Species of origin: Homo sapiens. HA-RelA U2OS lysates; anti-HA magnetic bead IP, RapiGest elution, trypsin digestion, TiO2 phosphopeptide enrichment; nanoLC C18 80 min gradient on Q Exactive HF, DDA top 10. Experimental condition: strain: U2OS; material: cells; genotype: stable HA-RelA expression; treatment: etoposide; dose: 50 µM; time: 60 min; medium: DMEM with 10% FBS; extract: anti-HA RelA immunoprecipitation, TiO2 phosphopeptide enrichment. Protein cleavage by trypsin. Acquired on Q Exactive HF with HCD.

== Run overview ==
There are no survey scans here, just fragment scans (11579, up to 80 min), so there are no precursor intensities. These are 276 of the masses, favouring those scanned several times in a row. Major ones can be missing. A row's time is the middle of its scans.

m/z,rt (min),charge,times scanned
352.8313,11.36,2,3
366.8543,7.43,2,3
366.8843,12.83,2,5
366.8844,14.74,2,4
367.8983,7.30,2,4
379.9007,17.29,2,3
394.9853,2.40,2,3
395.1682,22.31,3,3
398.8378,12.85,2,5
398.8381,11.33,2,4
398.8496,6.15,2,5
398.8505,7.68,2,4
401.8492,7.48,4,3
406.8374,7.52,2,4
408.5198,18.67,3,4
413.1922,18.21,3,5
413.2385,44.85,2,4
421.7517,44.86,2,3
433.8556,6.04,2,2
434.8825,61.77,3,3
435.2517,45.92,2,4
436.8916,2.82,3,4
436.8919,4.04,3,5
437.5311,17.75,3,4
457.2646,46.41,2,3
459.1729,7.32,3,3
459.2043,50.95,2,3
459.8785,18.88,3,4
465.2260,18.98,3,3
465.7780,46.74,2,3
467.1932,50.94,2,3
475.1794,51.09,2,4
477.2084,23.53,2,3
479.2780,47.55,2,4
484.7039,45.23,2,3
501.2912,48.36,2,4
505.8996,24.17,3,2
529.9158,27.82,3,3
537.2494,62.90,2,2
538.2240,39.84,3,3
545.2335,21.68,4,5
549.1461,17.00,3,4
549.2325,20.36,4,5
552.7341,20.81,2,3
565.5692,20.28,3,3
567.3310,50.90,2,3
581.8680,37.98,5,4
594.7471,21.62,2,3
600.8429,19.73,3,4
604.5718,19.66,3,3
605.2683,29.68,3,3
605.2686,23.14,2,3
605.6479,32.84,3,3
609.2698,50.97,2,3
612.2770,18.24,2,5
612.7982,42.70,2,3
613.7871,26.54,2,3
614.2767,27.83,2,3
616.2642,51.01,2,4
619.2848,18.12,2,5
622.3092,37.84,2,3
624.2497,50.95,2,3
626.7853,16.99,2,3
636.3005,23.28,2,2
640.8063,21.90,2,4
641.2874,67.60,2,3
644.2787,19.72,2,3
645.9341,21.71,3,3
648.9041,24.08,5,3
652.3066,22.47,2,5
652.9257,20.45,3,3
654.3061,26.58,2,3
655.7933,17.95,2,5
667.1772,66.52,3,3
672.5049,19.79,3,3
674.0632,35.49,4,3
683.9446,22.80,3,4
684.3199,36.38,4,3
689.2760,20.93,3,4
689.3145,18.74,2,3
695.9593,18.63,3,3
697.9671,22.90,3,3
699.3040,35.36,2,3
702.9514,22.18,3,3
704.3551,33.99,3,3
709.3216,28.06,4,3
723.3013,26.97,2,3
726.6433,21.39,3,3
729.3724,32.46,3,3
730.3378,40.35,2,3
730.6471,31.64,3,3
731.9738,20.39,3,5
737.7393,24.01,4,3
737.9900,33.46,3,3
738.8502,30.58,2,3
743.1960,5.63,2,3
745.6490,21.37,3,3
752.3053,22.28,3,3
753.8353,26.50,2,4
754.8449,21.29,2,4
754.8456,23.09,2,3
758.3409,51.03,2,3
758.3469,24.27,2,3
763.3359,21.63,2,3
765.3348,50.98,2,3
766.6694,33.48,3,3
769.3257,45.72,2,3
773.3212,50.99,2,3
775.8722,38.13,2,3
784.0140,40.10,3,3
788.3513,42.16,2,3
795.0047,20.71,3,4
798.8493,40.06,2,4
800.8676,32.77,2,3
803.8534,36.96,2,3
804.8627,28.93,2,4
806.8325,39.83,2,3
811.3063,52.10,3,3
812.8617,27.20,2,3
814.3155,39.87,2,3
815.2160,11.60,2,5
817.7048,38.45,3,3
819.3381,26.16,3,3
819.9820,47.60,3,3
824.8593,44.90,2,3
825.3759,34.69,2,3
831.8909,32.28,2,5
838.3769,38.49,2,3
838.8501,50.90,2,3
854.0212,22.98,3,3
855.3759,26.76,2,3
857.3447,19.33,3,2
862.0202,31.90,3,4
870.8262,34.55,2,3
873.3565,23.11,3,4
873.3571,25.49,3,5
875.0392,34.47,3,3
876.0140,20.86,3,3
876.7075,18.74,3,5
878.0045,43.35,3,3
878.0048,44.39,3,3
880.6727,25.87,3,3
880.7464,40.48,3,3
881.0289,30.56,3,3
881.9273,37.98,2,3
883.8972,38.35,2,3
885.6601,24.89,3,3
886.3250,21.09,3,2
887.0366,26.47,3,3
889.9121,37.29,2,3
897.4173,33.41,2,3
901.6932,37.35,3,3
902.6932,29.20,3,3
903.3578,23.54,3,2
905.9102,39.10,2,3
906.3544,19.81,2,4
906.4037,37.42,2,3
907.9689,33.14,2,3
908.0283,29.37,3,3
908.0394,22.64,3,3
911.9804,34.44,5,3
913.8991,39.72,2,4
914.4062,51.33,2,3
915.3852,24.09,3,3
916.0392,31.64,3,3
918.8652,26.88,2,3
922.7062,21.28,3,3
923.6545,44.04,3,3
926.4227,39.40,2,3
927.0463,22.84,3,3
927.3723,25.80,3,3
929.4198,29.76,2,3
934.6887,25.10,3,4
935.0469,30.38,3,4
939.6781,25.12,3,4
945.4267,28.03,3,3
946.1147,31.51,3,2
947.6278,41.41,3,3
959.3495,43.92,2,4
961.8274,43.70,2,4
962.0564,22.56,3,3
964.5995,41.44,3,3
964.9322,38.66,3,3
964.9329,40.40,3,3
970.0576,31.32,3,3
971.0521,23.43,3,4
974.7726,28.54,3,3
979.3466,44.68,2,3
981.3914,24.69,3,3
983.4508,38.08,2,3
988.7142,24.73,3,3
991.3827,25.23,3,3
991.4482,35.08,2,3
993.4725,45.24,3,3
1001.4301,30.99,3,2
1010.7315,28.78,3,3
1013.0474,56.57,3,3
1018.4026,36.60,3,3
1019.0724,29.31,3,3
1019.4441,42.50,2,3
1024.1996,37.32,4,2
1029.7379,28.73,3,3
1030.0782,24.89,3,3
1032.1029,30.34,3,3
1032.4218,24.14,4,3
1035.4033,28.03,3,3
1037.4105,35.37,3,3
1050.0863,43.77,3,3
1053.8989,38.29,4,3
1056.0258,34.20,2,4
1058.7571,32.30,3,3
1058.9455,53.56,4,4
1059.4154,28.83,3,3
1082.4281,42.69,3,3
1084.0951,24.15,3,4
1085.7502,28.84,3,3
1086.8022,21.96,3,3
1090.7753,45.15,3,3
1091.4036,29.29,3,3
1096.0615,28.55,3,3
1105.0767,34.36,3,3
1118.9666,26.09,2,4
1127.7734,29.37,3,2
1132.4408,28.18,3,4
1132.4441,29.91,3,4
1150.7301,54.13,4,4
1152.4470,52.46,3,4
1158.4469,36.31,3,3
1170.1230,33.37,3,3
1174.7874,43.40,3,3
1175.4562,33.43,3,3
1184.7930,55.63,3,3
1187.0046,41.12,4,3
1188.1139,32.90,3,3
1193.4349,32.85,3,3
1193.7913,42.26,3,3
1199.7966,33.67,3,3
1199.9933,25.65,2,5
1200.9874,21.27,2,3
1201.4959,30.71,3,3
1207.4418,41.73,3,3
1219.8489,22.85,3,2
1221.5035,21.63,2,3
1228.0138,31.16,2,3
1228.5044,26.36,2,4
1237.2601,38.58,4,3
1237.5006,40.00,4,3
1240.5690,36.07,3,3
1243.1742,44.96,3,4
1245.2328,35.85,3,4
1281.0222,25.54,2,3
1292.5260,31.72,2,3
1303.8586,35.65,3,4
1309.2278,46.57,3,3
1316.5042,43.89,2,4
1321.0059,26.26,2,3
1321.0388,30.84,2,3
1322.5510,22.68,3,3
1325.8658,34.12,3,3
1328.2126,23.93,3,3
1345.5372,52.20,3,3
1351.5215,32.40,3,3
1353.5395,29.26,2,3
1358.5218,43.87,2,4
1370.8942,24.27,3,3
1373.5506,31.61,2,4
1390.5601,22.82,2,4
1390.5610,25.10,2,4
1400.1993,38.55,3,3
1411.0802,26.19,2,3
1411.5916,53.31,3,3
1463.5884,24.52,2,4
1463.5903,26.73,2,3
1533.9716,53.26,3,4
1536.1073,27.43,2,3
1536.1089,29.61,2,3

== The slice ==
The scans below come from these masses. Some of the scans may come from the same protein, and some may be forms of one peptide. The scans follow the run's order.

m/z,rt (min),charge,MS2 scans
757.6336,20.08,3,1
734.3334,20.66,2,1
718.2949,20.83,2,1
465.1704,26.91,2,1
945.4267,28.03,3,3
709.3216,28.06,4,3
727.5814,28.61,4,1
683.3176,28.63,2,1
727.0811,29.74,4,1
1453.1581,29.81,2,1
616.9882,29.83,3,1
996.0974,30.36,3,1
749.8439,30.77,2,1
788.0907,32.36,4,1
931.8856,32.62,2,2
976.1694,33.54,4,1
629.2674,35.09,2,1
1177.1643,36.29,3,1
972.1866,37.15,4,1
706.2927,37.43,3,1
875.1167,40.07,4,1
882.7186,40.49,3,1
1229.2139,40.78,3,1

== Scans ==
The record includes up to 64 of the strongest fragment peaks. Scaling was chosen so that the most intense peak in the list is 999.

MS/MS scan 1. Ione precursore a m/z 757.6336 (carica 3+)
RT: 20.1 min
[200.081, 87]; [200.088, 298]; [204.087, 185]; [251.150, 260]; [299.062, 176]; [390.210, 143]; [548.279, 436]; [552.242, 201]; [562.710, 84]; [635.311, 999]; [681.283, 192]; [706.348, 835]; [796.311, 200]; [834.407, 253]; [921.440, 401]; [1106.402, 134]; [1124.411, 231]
Best candidate: HLDGEEDGSS[Phospho]DQSQASGTTGGR (prob. 0.55) / HLDGEEDGS[Phospho]SDQSQASGTTGGR (prob. 0.45)
Interpreted peaks, assuming the first: {"635.31": "y7", "706.35": "y8", "548.28": "y6", "921.44": "y10", "251.15": "b2", "834.41": "y9", "1124.41": "b11-H3PO4", "552.24": "b5", "796.31": "b7", "681.28": "b6", "390.21": "y4", "562.71": "b11-H3PO4²⁺"}

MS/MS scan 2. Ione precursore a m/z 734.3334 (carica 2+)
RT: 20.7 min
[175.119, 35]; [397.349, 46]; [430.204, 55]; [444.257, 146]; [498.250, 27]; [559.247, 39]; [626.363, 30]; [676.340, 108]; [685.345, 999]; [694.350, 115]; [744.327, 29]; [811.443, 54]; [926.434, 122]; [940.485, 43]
Best candidate: ARSDEGQLS[Phospho]PATR (prob. 0.90)
Interpreted peaks: {"685.35": "parent-H3PO4²⁺", "444.26": "y4", "926.43": "b9-H3PO4", "430.20": "b4", "811.44": "y8-H3PO4", "940.49": "y9-H3PO4", "559.25": "b5", "175.12": "y1", "626.36": "y6-H3PO4", "744.33": "b7"}

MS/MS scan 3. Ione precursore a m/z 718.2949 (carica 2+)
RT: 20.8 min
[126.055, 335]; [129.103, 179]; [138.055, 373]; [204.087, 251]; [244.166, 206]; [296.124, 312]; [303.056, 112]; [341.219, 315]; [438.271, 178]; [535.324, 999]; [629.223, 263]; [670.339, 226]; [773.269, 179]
Best candidate: SSS[Phospho]PEAM[Oxidation]DPPPPK (prob. 0.70) / SS[Phospho]SPEAM[Oxidation]DPPPPK (prob. 0.15) / S[Phospho]SSPEAM[Oxidation]DPPPPK (prob. 0.05)
Interpreted peaks, assuming the first: {"535.32": "y5", "341.22": "y3", "244.17": "y2", "129.10": "y1-H2O", "438.27": "y4"}

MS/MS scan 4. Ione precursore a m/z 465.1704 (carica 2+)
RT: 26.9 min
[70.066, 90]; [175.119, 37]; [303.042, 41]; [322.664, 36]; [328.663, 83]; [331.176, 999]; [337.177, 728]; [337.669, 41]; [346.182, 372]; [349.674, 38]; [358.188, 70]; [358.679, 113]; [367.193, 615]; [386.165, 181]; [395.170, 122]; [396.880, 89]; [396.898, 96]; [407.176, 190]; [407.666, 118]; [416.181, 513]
Best candidate: no peptide assigned

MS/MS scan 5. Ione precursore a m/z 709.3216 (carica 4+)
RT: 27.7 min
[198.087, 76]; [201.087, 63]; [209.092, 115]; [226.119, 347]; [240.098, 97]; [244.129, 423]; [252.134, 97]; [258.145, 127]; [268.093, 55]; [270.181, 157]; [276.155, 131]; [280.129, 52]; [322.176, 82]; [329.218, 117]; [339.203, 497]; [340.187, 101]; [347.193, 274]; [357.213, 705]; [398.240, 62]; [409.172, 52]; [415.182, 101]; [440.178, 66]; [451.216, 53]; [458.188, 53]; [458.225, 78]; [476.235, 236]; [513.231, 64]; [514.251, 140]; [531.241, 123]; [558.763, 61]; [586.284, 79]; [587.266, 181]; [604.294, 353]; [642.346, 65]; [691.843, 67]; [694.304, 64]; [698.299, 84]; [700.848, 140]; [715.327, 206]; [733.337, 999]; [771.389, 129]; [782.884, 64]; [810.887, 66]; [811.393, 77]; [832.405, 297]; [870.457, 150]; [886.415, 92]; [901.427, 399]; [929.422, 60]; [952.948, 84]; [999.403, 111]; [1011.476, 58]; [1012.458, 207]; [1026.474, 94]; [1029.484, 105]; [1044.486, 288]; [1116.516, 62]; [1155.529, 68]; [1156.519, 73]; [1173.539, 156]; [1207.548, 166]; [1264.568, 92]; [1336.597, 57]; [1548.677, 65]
Best candidate: DKLPSTEVKEDSAYGSQS[Phospho]VEQEAEK (prob. 0.98)
Interpreted peaks: {"733.34": "y6", "357.21": "b3", "339.20": "b3-H2O", "244.13": "b2", "901.43": "y8-H3PO4", "604.29": "y5", "226.12": "b2-H2O", "832.41": "y7", "347.19": "y3", "476.24": "y4", "715.33": "y6-H2O", "587.27": "y5-NH3", "1173.54": "y11-H3PO4", "870.46": "b8", "700.85": "b13²⁺", "514.25": "internal-PSTEV", "276.16": "y2", "771.39": "b7", "258.15": "y2-H2O", "329.22": "a3", "999.40": "y8", "1029.48": "y9-H3PO4", "340.19": "b3-NH3", "415.18": "internal-PSTE", "952.95": "b18-H3PO4²⁺", "586.28": "y5-H2O", "458.23": "y4-H2O", "811.39": "b15²⁺ 13C", "691.84": "b13-H2O²⁺", "810.89": "b15²⁺", "642.35": "b6", "201.09": "internal-EA", "1116.52": "y10-H3PO4", "558.76": "y10-H3PO4²⁺", "1336.60": "y12-H3PO4", "451.22": "y8-H3PO4²⁺", "458.19": "internal-EQEA"}

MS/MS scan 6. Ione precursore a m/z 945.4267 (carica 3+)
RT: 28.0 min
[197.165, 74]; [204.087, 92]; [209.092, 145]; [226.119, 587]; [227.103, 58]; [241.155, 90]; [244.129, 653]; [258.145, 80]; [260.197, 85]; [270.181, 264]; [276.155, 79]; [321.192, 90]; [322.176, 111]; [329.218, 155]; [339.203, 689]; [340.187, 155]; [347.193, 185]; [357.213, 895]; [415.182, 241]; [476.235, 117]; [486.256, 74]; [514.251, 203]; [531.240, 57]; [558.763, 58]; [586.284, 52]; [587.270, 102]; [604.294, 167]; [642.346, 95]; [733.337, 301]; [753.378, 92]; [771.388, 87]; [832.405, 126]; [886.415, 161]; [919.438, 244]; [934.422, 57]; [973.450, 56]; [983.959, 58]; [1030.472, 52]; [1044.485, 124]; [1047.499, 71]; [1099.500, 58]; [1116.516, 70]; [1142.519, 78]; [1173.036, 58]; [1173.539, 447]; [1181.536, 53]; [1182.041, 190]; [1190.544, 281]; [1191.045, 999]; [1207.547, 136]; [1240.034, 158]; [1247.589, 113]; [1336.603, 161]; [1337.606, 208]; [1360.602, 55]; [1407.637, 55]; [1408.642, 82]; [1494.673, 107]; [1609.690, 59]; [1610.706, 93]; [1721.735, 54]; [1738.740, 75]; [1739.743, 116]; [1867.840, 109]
Same neutral mass as scan 5, in a different charge state and at about the same time. A modification may sit on another residue here, which would move the fragments between the two sites. The peaks in common include scan 5's b6, b7, y2, y3, y4, y5, y6 and y7.
Best candidate: DKLPSTEVKEDSAYGS[Phospho]QSVEQEAEK (prob. 0.99)
Interpreted peaks: {"357.21": "b3", "339.20": "b3-H2O", "244.13": "b2", "226.12": "b2-H2O", "1173.54": "y11-H3PO4", "733.34": "y6", "1190.54": "y22-H3PO4²⁺", "919.44": "y8", "415.18": "internal-PSTE", "1337.61": "y12-H3PO4 13C", "514.25": "internal-PSTEV", "347.19": "y3", "604.29": "y5", "1336.60": "y12-H3PO4", "340.19": "b3-NH3", "329.22": "a3", "832.41": "y7", "476.24": "y4", "1739.74": "y16-H3PO4 13C", "1494.67": "y14-H3PO4", "587.27": "y5-NH3", "642.35": "b6", "1610.71": "y15-H3PO4 13C", "753.38": "b7-H2O", "771.39": "b7", "1408.64": "y13-H3PO4 13C", "258.15": "y2-H2O", "276.16": "y2", "1738.74": "y16-H3PO4", "486.26": "internal-EVKE", "1047.50": "y9", "1116.52": "y10-H3PO4", "1609.69": "y15-H3PO4", "227.10": "b2-NH3", "558.76": "y10-H3PO4²⁺", "1407.64": "y13-H3PO4", "586.28": "y5-H2O", "1030.47": "y9-NH3"}

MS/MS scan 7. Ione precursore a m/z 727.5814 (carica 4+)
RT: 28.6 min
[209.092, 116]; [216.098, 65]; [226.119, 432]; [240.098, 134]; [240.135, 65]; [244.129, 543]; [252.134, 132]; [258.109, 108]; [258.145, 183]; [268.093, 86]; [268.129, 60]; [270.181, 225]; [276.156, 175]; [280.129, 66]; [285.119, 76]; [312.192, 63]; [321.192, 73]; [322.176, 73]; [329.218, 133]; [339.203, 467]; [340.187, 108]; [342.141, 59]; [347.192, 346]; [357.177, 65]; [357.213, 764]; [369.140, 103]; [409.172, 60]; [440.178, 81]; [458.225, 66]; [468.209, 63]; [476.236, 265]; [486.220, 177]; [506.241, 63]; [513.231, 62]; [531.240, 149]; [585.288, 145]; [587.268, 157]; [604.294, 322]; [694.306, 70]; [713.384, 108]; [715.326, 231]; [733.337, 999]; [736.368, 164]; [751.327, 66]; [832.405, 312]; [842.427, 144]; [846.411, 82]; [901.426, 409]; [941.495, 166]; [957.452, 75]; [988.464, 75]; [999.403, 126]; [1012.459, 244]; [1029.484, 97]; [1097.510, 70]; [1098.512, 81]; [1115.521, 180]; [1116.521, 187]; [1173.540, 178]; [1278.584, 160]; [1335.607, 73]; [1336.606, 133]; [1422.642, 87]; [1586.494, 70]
Best candidate: DKLPSTAEVKEDSAYGSQS[Phospho]VEQEAEK at M+2 (prob. 0.95)
Interpreted peaks: {"733.34": "y6", "357.21": "b3", "244.13": "b2", "339.20": "b3-H2O", "226.12": "b2-H2O", "901.43": "y8-H3PO4", "347.19": "y3", "604.29": "y5", "832.41": "y7", "476.24": "y4", "715.33": "y6-H2O", "1116.52": "y10-H3PO4", "258.15": "y2-H2O", "1173.54": "y11-H3PO4", "486.22": "internal-VEQE", "276.16": "y2", "941.50": "b9", "736.37": "b14²⁺", "587.27": "y5-NH3", "585.29": "internal-PSTAEV", "842.43": "b8", "240.10": "internal-EQ-H2O", "1336.61": "y12-H3PO4", "329.22": "a3", "999.40": "y8", "258.11": "internal-EQ", "340.19": "b3-NH3", "713.38": "b7", "1029.48": "y9-H3PO4", "846.41": "b16²⁺", "988.46": "b19-H3PO4²⁺", "458.23": "y4-H2O", "216.10": "internal-SQ", "357.18": "internal-VEQ"}

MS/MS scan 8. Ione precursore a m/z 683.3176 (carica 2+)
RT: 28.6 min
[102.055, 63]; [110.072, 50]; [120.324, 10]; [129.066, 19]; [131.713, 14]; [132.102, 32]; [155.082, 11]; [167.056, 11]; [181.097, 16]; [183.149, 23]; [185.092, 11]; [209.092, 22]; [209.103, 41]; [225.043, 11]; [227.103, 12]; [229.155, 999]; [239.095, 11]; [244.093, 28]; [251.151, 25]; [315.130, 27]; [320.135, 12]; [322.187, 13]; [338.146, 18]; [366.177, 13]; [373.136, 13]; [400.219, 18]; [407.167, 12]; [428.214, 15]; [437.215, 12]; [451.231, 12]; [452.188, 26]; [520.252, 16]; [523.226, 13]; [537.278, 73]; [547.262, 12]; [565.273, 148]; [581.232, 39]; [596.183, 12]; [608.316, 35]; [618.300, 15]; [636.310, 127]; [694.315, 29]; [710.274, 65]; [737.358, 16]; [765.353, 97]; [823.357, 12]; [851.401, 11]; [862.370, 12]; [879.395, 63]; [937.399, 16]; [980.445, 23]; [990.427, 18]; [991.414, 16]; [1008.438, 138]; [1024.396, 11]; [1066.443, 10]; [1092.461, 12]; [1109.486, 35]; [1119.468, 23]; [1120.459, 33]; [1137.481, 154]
Best candidate: AGADIHAENEEPL (prob. 0.99)
Interpreted peaks: {"229.16": "y2", "1137.48": "b11", "565.27": "b6", "1008.44": "b10", "636.31": "b7", "765.35": "b8", "537.28": "a6", "879.40": "b9", "102.06": "immonium E", "110.07": "immonium H", "209.10": "internal-HA", "1109.49": "a11", "608.32": "a7", "1120.46": "b11-NH3", "132.10": "y1", "244.09": "internal-EN", "315.13": "b4", "452.19": "internal-HAEN", "251.15": "internal-IH", "1119.47": "b11-H2O", "980.45": "a10", "209.09": "internal-EP-H2O", "129.07": "b2", "990.43": "b10-H2O", "338.15": "internal-HAE", "400.22": "a5", "737.36": "a8", "991.41": "b10-NH3", "618.30": "b7-H2O", "428.21": "b5", "322.19": "internal-IHA", "373.14": "internal-ENE", "366.18": "internal-DIH", "547.26": "b6-H2O", "862.37": "b9-NH3", "437.22": "internal-ADIH", "451.23": "internal-IHAE", "320.14": "internal-HAE-H2O", "227.10": "internal-EP", "851.40": "a9"}

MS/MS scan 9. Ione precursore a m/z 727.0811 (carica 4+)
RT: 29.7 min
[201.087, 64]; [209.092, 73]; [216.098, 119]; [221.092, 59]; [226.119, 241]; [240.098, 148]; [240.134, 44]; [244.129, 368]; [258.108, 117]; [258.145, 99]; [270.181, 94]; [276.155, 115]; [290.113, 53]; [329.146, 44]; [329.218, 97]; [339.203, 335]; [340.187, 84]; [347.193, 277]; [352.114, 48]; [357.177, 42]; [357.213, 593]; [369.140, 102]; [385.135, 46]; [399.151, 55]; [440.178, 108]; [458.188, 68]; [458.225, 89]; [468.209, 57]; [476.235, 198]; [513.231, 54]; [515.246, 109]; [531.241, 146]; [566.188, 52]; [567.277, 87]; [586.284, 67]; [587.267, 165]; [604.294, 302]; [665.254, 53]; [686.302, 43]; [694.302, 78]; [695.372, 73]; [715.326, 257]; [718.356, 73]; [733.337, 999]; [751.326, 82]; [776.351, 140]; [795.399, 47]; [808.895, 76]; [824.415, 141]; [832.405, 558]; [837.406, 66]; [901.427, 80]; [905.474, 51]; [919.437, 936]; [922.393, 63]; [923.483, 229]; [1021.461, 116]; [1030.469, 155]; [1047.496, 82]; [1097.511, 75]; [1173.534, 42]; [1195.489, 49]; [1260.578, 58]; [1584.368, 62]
Best candidate: DKLPS[Phospho]TAEVKEDSAYGSQSVEQEAEK (prob. 0.55) / DKLPST[Phospho]AEVKEDSAYGSQSVEQEAEK (prob. 0.45)
Interpreted peaks, assuming the first: {"733.34": "y6", "919.44": "y8", "357.21": "b3", "832.41": "y7", "244.13": "b2", "339.20": "b3-H2O", "604.29": "y5", "347.19": "y3", "715.33": "y6-H2O", "226.12": "b2-H2O", "923.48": "b9-H3PO4", "476.24": "y4", "587.27": "y5-NH3", "1030.47": "y9-NH3", "240.10": "internal-EQ-H2O", "824.42": "b8-H3PO4", "776.35": "b14²⁺", "216.10": "internal-SQ", "258.11": "internal-EQ", "1021.46": "b9", "276.16": "y2", "515.25": "y9-H2O²⁺", "258.15": "y2-H2O", "329.22": "a3", "458.23": "y4-H2O", "340.19": "b3-NH3", "1047.50": "y9", "901.43": "y8-H2O", "808.90": "b15-H3PO4²⁺", "695.37": "b7-H3PO4", "458.19": "internal-EQEA", "586.28": "y5-H2O", "837.41": "b16-H3PO4²⁺", "201.09": "internal-AE", "922.39": "b8", "221.09": "internal-YG", "1260.58": "b11-H2O", "665.25": "internal-PS[Phospho]TAEV", "566.19": "internal-PS[Phospho]TAE", "329.15": "internal-QEA", "357.18": "internal-VEQ", "1173.53": "y11-H2O"}

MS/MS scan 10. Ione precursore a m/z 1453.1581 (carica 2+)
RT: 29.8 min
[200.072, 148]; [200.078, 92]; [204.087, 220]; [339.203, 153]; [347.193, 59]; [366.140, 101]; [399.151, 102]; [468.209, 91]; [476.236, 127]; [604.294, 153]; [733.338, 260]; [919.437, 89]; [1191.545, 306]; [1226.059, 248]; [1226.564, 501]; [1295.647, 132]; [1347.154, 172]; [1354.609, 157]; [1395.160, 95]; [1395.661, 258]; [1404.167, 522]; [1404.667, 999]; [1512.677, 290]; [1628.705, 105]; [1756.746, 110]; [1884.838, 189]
Best candidate: DKLPS[Phospho]TAEVKEDSAYGSQSVEQEAEK (prob. 0.70) / DKLPST[Phospho]AEVKEDSAYGSQSVEQEAEK (prob. 0.20)
Interpreted peaks, assuming the first: {"1404.67": "parent-H3PO4²⁺ 13C", "1404.17": "parent-H3PO4²⁺", "1226.56": "y23-H3PO4²⁺ 13C", "1191.55": "y11", "1512.68": "y14", "733.34": "y6", "1226.06": "y23-H3PO4²⁺", "1884.84": "y17", "1354.61": "y12", "604.29": "y5", "339.20": "b3-H2O", "1295.65": "b12-H3PO4", "476.24": "y4", "1756.75": "y16", "919.44": "y8", "347.19": "y3"}

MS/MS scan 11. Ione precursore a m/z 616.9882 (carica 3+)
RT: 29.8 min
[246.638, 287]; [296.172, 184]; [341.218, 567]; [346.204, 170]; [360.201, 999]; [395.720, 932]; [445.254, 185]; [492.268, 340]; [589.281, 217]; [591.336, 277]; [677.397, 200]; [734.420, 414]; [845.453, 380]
Best candidate: RTPHVQAVQGPLGS[Phospho]PPK (prob. 0.99)
Interpreted peaks: {"360.20": "b6²⁺", "395.72": "b7²⁺", "341.22": "y3", "734.42": "y8-H3PO4", "492.27": "b4", "246.64": "b4²⁺", "591.34": "b5", "677.40": "y7-H3PO4", "445.25": "b8²⁺", "296.17": "b5²⁺"}

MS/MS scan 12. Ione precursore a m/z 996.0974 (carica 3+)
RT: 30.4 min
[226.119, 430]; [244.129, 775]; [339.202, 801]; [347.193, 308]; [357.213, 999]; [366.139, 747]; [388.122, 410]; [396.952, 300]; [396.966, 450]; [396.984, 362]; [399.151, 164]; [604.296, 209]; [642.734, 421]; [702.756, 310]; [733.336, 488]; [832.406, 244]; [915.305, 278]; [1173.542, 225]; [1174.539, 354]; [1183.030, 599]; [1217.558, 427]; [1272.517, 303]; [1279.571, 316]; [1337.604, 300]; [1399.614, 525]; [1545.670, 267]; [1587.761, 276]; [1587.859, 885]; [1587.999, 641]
Best candidate: DKLPSTAEVKEDS[Phospho]AYGS[Phospho]QSVEQEAEK at M+1 (prob. 0.25) / DKLPSTAEVKEDS[Phospho]AYGSQS[Phospho]VEQEAEK at M+1 (prob. 0.15) / DKLPSTAEVKEDSAY[Phospho]GSQS[Phospho]VEQEAEK at M+1 (prob. 0.15) / DKLPSTAEVKEDSAY[Phospho]GS[Phospho]QSVEQEAEK at M+1 (prob. 0.10)
Interpreted peaks, assuming the first: {"357.21": "b3", "339.20": "b3-H2O", "244.13": "b2", "733.34": "y6", "226.12": "b2-H2O", "1174.54": "y11-H3PO4 13C", "347.19": "y3", "832.41": "y7", "1173.54": "y11-H3PO4", "604.30": "y5"}

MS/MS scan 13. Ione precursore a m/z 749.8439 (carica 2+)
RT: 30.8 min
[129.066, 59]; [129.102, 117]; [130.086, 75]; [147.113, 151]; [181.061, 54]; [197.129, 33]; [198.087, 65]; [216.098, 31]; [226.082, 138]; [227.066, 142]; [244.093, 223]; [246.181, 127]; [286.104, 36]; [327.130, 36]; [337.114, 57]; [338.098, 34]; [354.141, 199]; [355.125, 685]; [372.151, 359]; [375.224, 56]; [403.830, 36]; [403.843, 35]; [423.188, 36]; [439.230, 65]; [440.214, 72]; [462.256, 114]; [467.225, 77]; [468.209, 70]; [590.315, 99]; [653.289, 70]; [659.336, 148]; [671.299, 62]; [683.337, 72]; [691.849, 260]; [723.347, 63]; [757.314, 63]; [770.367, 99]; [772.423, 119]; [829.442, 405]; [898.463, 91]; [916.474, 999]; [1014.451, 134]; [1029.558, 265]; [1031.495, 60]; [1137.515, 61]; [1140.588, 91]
Best candidate: QDQISGLS[Phospho]QSEVK (prob. 0.99)
Interpreted peaks: {"916.47": "y9-H3PO4", "355.13": "b3-NH3", "829.44": "y8-H3PO4", "372.15": "b3", "1029.56": "y10-H3PO4", "244.09": "b2", "354.14": "b3-H2O", "147.11": "y1", "659.34": "y6-H3PO4", "227.07": "b2-NH3", "226.08": "b2-H2O", "1014.45": "y9", "246.18": "y2", "772.42": "y7-H3PO4", "129.10": "y1-H2O", "462.26": "y4", "590.32": "y5", "467.23": "b4-H2O", "130.09": "y1-NH3", "468.21": "b4-NH3", "757.31": "y6", "375.22": "y3", "216.10": "a2"}

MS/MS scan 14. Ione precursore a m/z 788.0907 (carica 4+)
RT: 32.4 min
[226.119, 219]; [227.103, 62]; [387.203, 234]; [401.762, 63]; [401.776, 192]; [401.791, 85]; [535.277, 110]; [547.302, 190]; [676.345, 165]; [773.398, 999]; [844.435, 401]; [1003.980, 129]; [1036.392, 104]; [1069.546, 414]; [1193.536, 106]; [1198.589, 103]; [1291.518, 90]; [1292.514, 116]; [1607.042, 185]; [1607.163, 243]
Best candidate: DSGEEAAEPSAPSRT[Phospho]PQC[Carbamidomethyl]EPQAPEMLQR at M+1 (prob. 0.55) / DSGEEAAEPSAPS[Phospho]RTPQC[Carbamidomethyl]EPQAPEMLQR at M+1 (prob. 0.30)
Interpreted peaks, assuming the first: {"773.40": "y6", "1069.55": "y9", "844.44": "y7", "387.20": "y6²⁺", "226.12": "internal-PQ", "547.30": "y4", "676.35": "y5", "1003.98": "y17-H3PO4²⁺", "1292.51": "b24-H2O²⁺", "535.28": "y9²⁺", "1198.59": "y10", "227.10": "internal-EP"}

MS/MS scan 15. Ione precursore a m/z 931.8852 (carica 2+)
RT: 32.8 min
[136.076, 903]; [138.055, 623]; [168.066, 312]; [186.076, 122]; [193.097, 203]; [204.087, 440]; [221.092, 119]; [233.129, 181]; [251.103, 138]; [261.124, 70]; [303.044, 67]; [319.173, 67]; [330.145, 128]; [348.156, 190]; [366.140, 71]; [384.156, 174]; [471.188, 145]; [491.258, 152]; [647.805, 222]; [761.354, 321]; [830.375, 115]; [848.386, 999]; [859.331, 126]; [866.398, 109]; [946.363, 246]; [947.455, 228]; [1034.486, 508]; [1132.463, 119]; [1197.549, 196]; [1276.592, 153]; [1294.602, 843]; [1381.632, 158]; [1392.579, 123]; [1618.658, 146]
Best candidate: GYYSPYSVSGSGS[Phospho]TAGSR (prob. 0.70) / GYYSPYSVSGS[Phospho]GSTAGSR (prob. 0.25)
Interpreted peaks, assuming the first: {"848.39": "y10-H3PO4", "136.08": "immonium Y", "1294.60": "y14-H3PO4", "1034.49": "y12-H3PO4", "761.35": "y9-H3PO4", "946.36": "y10", "947.46": "y11-H3PO4", "647.81": "y14-H3PO4²⁺", "193.10": "a2", "1197.55": "y13-H3PO4", "348.16": "internal-YSP", "233.13": "internal-PY-CO", "384.16": "b3", "1381.63": "y15-H3PO4", "491.26": "y5", "471.19": "b4", "251.10": "internal-YS", "330.15": "internal-YSP-H2O", "859.33": "y9", "1392.58": "y14", "221.09": "b2", "1132.46": "y12", "261.12": "internal-PY", "319.17": "y3"}

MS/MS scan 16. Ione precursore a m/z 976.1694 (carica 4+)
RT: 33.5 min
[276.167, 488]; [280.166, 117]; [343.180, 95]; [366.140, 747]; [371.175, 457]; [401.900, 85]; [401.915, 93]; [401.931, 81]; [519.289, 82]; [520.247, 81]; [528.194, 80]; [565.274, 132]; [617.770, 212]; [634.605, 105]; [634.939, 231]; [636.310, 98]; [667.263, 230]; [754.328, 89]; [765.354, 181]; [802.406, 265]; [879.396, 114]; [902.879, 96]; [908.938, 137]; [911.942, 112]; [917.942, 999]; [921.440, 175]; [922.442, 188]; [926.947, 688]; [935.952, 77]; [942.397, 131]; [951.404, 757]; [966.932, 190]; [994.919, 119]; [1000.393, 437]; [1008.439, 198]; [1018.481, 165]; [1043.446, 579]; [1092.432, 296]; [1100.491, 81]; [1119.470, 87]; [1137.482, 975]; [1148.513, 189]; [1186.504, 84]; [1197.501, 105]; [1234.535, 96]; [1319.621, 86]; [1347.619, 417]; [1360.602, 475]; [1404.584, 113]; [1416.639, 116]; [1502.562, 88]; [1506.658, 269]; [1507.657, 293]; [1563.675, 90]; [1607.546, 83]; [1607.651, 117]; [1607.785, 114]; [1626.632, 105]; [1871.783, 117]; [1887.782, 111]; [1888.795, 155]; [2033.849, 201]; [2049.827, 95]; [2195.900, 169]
Best candidate: AGADIHAENEEPLC[Carbamidomethyl]PLPSPPTSDSDS[Phospho]DSEGPEKDTR at M+1 (prob. 0.50) / AGADIHAENEEPLC[Carbamidomethyl]PLPSPPTSDS[Phospho]DSDSEGPEKDTR at M+1 (prob. 0.40)
Interpreted peaks, assuming the first: {"1137.48": "b11", "1043.45": "y20-H3PO4²⁺", "276.17": "y2", "371.18": "internal-PLC[Carbamidomethyl]", "1000.39": "y18²⁺", "1347.62": "b13", "1092.43": "y20²⁺", "1507.66": "b14", "802.41": "y7", "667.26": "y18³⁺", "617.77": "b12²⁺", "1008.44": "b10", "1148.51": "y22-H3PO4²⁺", "765.35": "b8", "1018.48": "y9", "565.27": "b6", "994.92": "y19-H3PO4²⁺", "879.40": "b9", "1404.58": "y13-H3PO4", "1197.50": "y22²⁺", "636.31": "b7", "902.88": "y17-H3PO4²⁺", "1234.54": "b12", "754.33": "b14²⁺", "1502.56": "y13", "1119.47": "b11-H2O", "1319.62": "a13", "519.29": "y4"}

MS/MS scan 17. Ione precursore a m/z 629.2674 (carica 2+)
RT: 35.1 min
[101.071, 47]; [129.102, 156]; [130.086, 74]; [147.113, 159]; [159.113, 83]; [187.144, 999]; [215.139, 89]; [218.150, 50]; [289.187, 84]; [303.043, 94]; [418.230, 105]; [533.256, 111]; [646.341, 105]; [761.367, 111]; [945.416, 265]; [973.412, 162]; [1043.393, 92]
Best candidate: TLS[Phospho]DDLDEAAK (prob. 0.99)
Interpreted peaks: {"187.14": "a2", "945.42": "y9-H3PO4", "147.11": "y1", "129.10": "y1-H2O", "761.37": "y7", "533.26": "y5", "418.23": "y4", "646.34": "y6", "1043.39": "y9", "215.14": "b2", "289.19": "y3", "130.09": "y1-NH3", "218.15": "y2"}

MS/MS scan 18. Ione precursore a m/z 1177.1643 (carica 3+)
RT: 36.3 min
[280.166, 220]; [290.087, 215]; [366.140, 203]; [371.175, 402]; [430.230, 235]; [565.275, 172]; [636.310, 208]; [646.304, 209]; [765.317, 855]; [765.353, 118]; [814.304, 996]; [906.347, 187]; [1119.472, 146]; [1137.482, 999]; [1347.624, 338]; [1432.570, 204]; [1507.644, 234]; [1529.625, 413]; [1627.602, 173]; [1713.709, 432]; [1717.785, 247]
Best candidate: not identified

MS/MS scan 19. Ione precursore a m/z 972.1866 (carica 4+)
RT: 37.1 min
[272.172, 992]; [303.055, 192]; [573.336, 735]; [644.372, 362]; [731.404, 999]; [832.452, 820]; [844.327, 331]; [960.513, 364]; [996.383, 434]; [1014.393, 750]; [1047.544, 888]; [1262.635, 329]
Best candidate: GSVSHSEC[Carbamidomethyl]ST[Phospho]PPQSPLNIDTLSSC[Carbamidomethyl]SQSQTSASTLPR at M+2 (prob. 0.35) / GSVSHSEC[Carbamidomethyl]STPPQS[Phospho]PLNIDTLSSC[Carbamidomethyl]SQSQTSASTLPR at M+2 (prob. 0.25) / GSVSHSEC[Carbamidomethyl]S[Phospho]TPPQSPLNIDTLSSC[Carbamidomethyl]SQSQTSASTLPR at M+2 (prob. 0.20)
Interpreted peaks, assuming the first: {"731.40": "y7", "272.17": "y2", "1047.54": "y10", "832.45": "y8", "1014.39": "b10-H3PO4", "573.34": "y5", "960.51": "y9", "644.37": "y6", "844.33": "b8", "1262.64": "y12"}

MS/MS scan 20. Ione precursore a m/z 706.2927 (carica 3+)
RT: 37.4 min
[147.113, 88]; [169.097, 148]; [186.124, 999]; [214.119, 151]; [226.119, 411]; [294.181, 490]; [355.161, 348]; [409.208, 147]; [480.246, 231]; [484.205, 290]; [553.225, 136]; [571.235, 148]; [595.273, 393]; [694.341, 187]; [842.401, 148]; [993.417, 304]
Best candidate: NVPQEESLEDS[Phospho]DVDADFK (prob. 0.75) / NVPQEES[Phospho]LEDSDVDADFK (prob. 0.15)
Interpreted peaks, assuming the first: {"186.12": "a2", "294.18": "y2", "226.12": "internal-PQ", "595.27": "y5", "355.16": "internal-PQE", "993.42": "y9-H3PO4", "484.21": "internal-PQEE", "480.25": "y4", "694.34": "y6", "214.12": "b2", "571.24": "internal-PQEES", "409.21": "y3", "147.11": "y1"}

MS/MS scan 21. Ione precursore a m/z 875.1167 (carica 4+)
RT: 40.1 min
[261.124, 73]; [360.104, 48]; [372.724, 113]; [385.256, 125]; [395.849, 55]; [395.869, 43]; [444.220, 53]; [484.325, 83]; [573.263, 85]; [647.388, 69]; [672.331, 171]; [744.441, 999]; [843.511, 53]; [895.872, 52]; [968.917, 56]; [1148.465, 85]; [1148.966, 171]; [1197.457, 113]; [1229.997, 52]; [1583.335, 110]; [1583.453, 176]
Best candidate: ARTDEVPAGGS[Phospho]RS[Phospho]EAEDEDDEDYVPYVPLR (prob. 0.75) / ARTDEVPAGGSRS[Phospho]EAEDEDDEDY[Phospho]VPYVPLR (prob. 0.05) / ARTDEVPAGGS[Phospho]RSEAEDEDDEDY[Phospho]VPYVPLR (prob. 0.05)
Interpreted peaks, assuming the first: {"744.44": "y6", "672.33": "b6", "385.26": "y3", "1197.46": "b22-H3PO4²⁺", "372.72": "y6²⁺", "573.26": "b5", "484.33": "y4", "261.12": "internal-PY", "647.39": "y5", "444.22": "b4", "843.51": "y7", "895.87": "b17-H3PO4²⁺", "360.10": "internal-DED"}

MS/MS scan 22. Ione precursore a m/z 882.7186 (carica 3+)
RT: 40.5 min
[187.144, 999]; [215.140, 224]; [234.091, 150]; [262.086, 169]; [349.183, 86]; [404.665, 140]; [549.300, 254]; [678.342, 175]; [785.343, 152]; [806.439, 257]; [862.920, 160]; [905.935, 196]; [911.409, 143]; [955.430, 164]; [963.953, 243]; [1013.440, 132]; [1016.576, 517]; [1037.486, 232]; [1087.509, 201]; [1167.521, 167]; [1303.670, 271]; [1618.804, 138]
Best candidate: TIC[Carbamidomethyl]TFDSSGFESMS[Phospho]PIKETVSSR (prob. 0.75) / TIC[Carbamidomethyl]TFDSSGFES[Phospho]MSPIKETVSSR (prob. 0.10)
Interpreted peaks, assuming the first: {"187.14": "a2", "1016.58": "y9", "1303.67": "y12-H3PO4", "806.44": "y7", "549.30": "y5", "215.14": "b2", "1087.51": "y20-H3PO4²⁺", "905.94": "y17-H3PO4²⁺", "678.34": "y6", "262.09": "internal-C[Carbamidomethyl]T", "1167.52": "y21-H3PO4²⁺", "234.09": "internal-C[Carbamidomethyl]T-CO", "911.41": "y16²⁺", "349.18": "y3"}

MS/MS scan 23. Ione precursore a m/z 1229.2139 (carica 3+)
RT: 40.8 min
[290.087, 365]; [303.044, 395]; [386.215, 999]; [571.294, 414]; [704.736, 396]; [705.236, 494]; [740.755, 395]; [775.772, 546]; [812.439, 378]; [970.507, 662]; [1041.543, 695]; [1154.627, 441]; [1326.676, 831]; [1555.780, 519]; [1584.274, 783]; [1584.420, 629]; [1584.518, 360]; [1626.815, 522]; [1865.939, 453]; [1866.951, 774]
Best candidate: M[Oxidation]GPPS[Phospho]PGDDEEEAAAAAGAPAAAGATGDLASAQLGGAPNR (prob. 0.85)
Interpreted peaks: {"386.22": "y3", "1326.68": "y14", "1866.95": "y21 13C", "1041.54": "y11", "970.51": "y10", "1626.82": "y18", "1555.78": "y17", "1865.94": "y21", "1154.63": "y12", "571.29": "y6", "812.44": "y8"}

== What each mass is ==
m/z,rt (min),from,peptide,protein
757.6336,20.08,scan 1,HLDGEEDGSS[Phospho]DQSQASGTTGGR (site uncertain),MAGED2
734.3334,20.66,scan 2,ARSDEGQLS[Phospho]PATR,PLEC
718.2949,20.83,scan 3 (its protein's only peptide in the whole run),SSS[Phospho]PEAM[Oxidation]DPPPPK (site uncertain),ZNF580 (rests on one peptide)
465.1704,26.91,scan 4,unknown,-
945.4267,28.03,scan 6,DKLPSTEVKEDSAYGS[Phospho]QSVEQEAEK,a variant or close relative of NFKB2
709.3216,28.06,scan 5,DKLPSTEVKEDSAYGSQS[Phospho]VEQEAEK,a variant or close relative of NFKB2
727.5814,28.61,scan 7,DKLPSTAEVKEDSAYGSQS[Phospho]VEQEAEK at M+2,NFKB2
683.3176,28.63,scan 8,AGADIHAENEEPL,NFKB2
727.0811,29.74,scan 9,DKLPS[Phospho]TAEVKEDSAYGSQSVEQEAEK (site uncertain),NFKB2
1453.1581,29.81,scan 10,DKLPS[Phospho]TAEVKEDSAYGSQSVEQEAEK (site uncertain),NFKB2
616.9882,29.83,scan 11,RTPHVQAVQGPLGS[Phospho]PPK,PLEC
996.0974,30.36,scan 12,DKLPSTAEVKEDS[Phospho]AYGS[Phospho]QSVEQEAEK at M+1 (only a guess),"NFKB2, if the peptide is right"
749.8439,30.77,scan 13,QDQISGLS[Phospho]QSEVK,SCAF11
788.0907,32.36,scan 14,DSGEEAAEPSAPSRT[Phospho]PQC[Carbamidomethyl]EPQAPEMLQR at M+1 (site uncertain),NFKB2
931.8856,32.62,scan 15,GYYSPYSVSGSGS[Phospho]TAGSR (site uncertain),PLEC
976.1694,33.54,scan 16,AGADIHAENEEPLC[Carbamidomethyl]PLPSPPTSDSDS[Phospho]DSEGPEKDTR at M+1 (site uncertain),NFKB2
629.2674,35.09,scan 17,TLS[Phospho]DDLDEAAK,NAT10
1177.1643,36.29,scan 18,unknown,-
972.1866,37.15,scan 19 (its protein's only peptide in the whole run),GSVSHSEC[Carbamidomethyl]ST[Phospho]PPQSPLNIDTLSSC[Carbamidomethyl]SQSQTSASTLPR at M+2 (only a guess),"DLG5, if the peptide is right (rests on one peptide)"
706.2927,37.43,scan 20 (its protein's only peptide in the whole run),NVPQEESLEDS[Phospho]DVDADFK (site uncertain),KPNA3 (rests on one peptide)
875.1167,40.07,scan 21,ARTDEVPAGGS[Phospho]RS[Phospho]EAEDEDDEDYVPYVPLR (site uncertain),DDX41
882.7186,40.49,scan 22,TIC[Carbamidomethyl]TFDSSGFESMS[Phospho]PIKETVSSR (site uncertain),CDCA2
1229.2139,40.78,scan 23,M[Oxidation]GPPS[Phospho]PGDDEEEAAAAAGAPAAAGATGDLASAQLGGAPNR,a variant or close relative of SP3

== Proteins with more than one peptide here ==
- Scans 2, 11 and 15: 3 peptides of Plectin (PLEC, Q15149). These scans cover residues 112-128, 712-724 and 4610-4627 of its 4684 residues.
- Scans 5, 6, 7, 8, 9, 10, 14 and 16: 5 peptides of Nuclear factor NF-kappa-B p100 subunit (NFKB2, Q00653) or of its close relatives. Scan 12 may belong here too.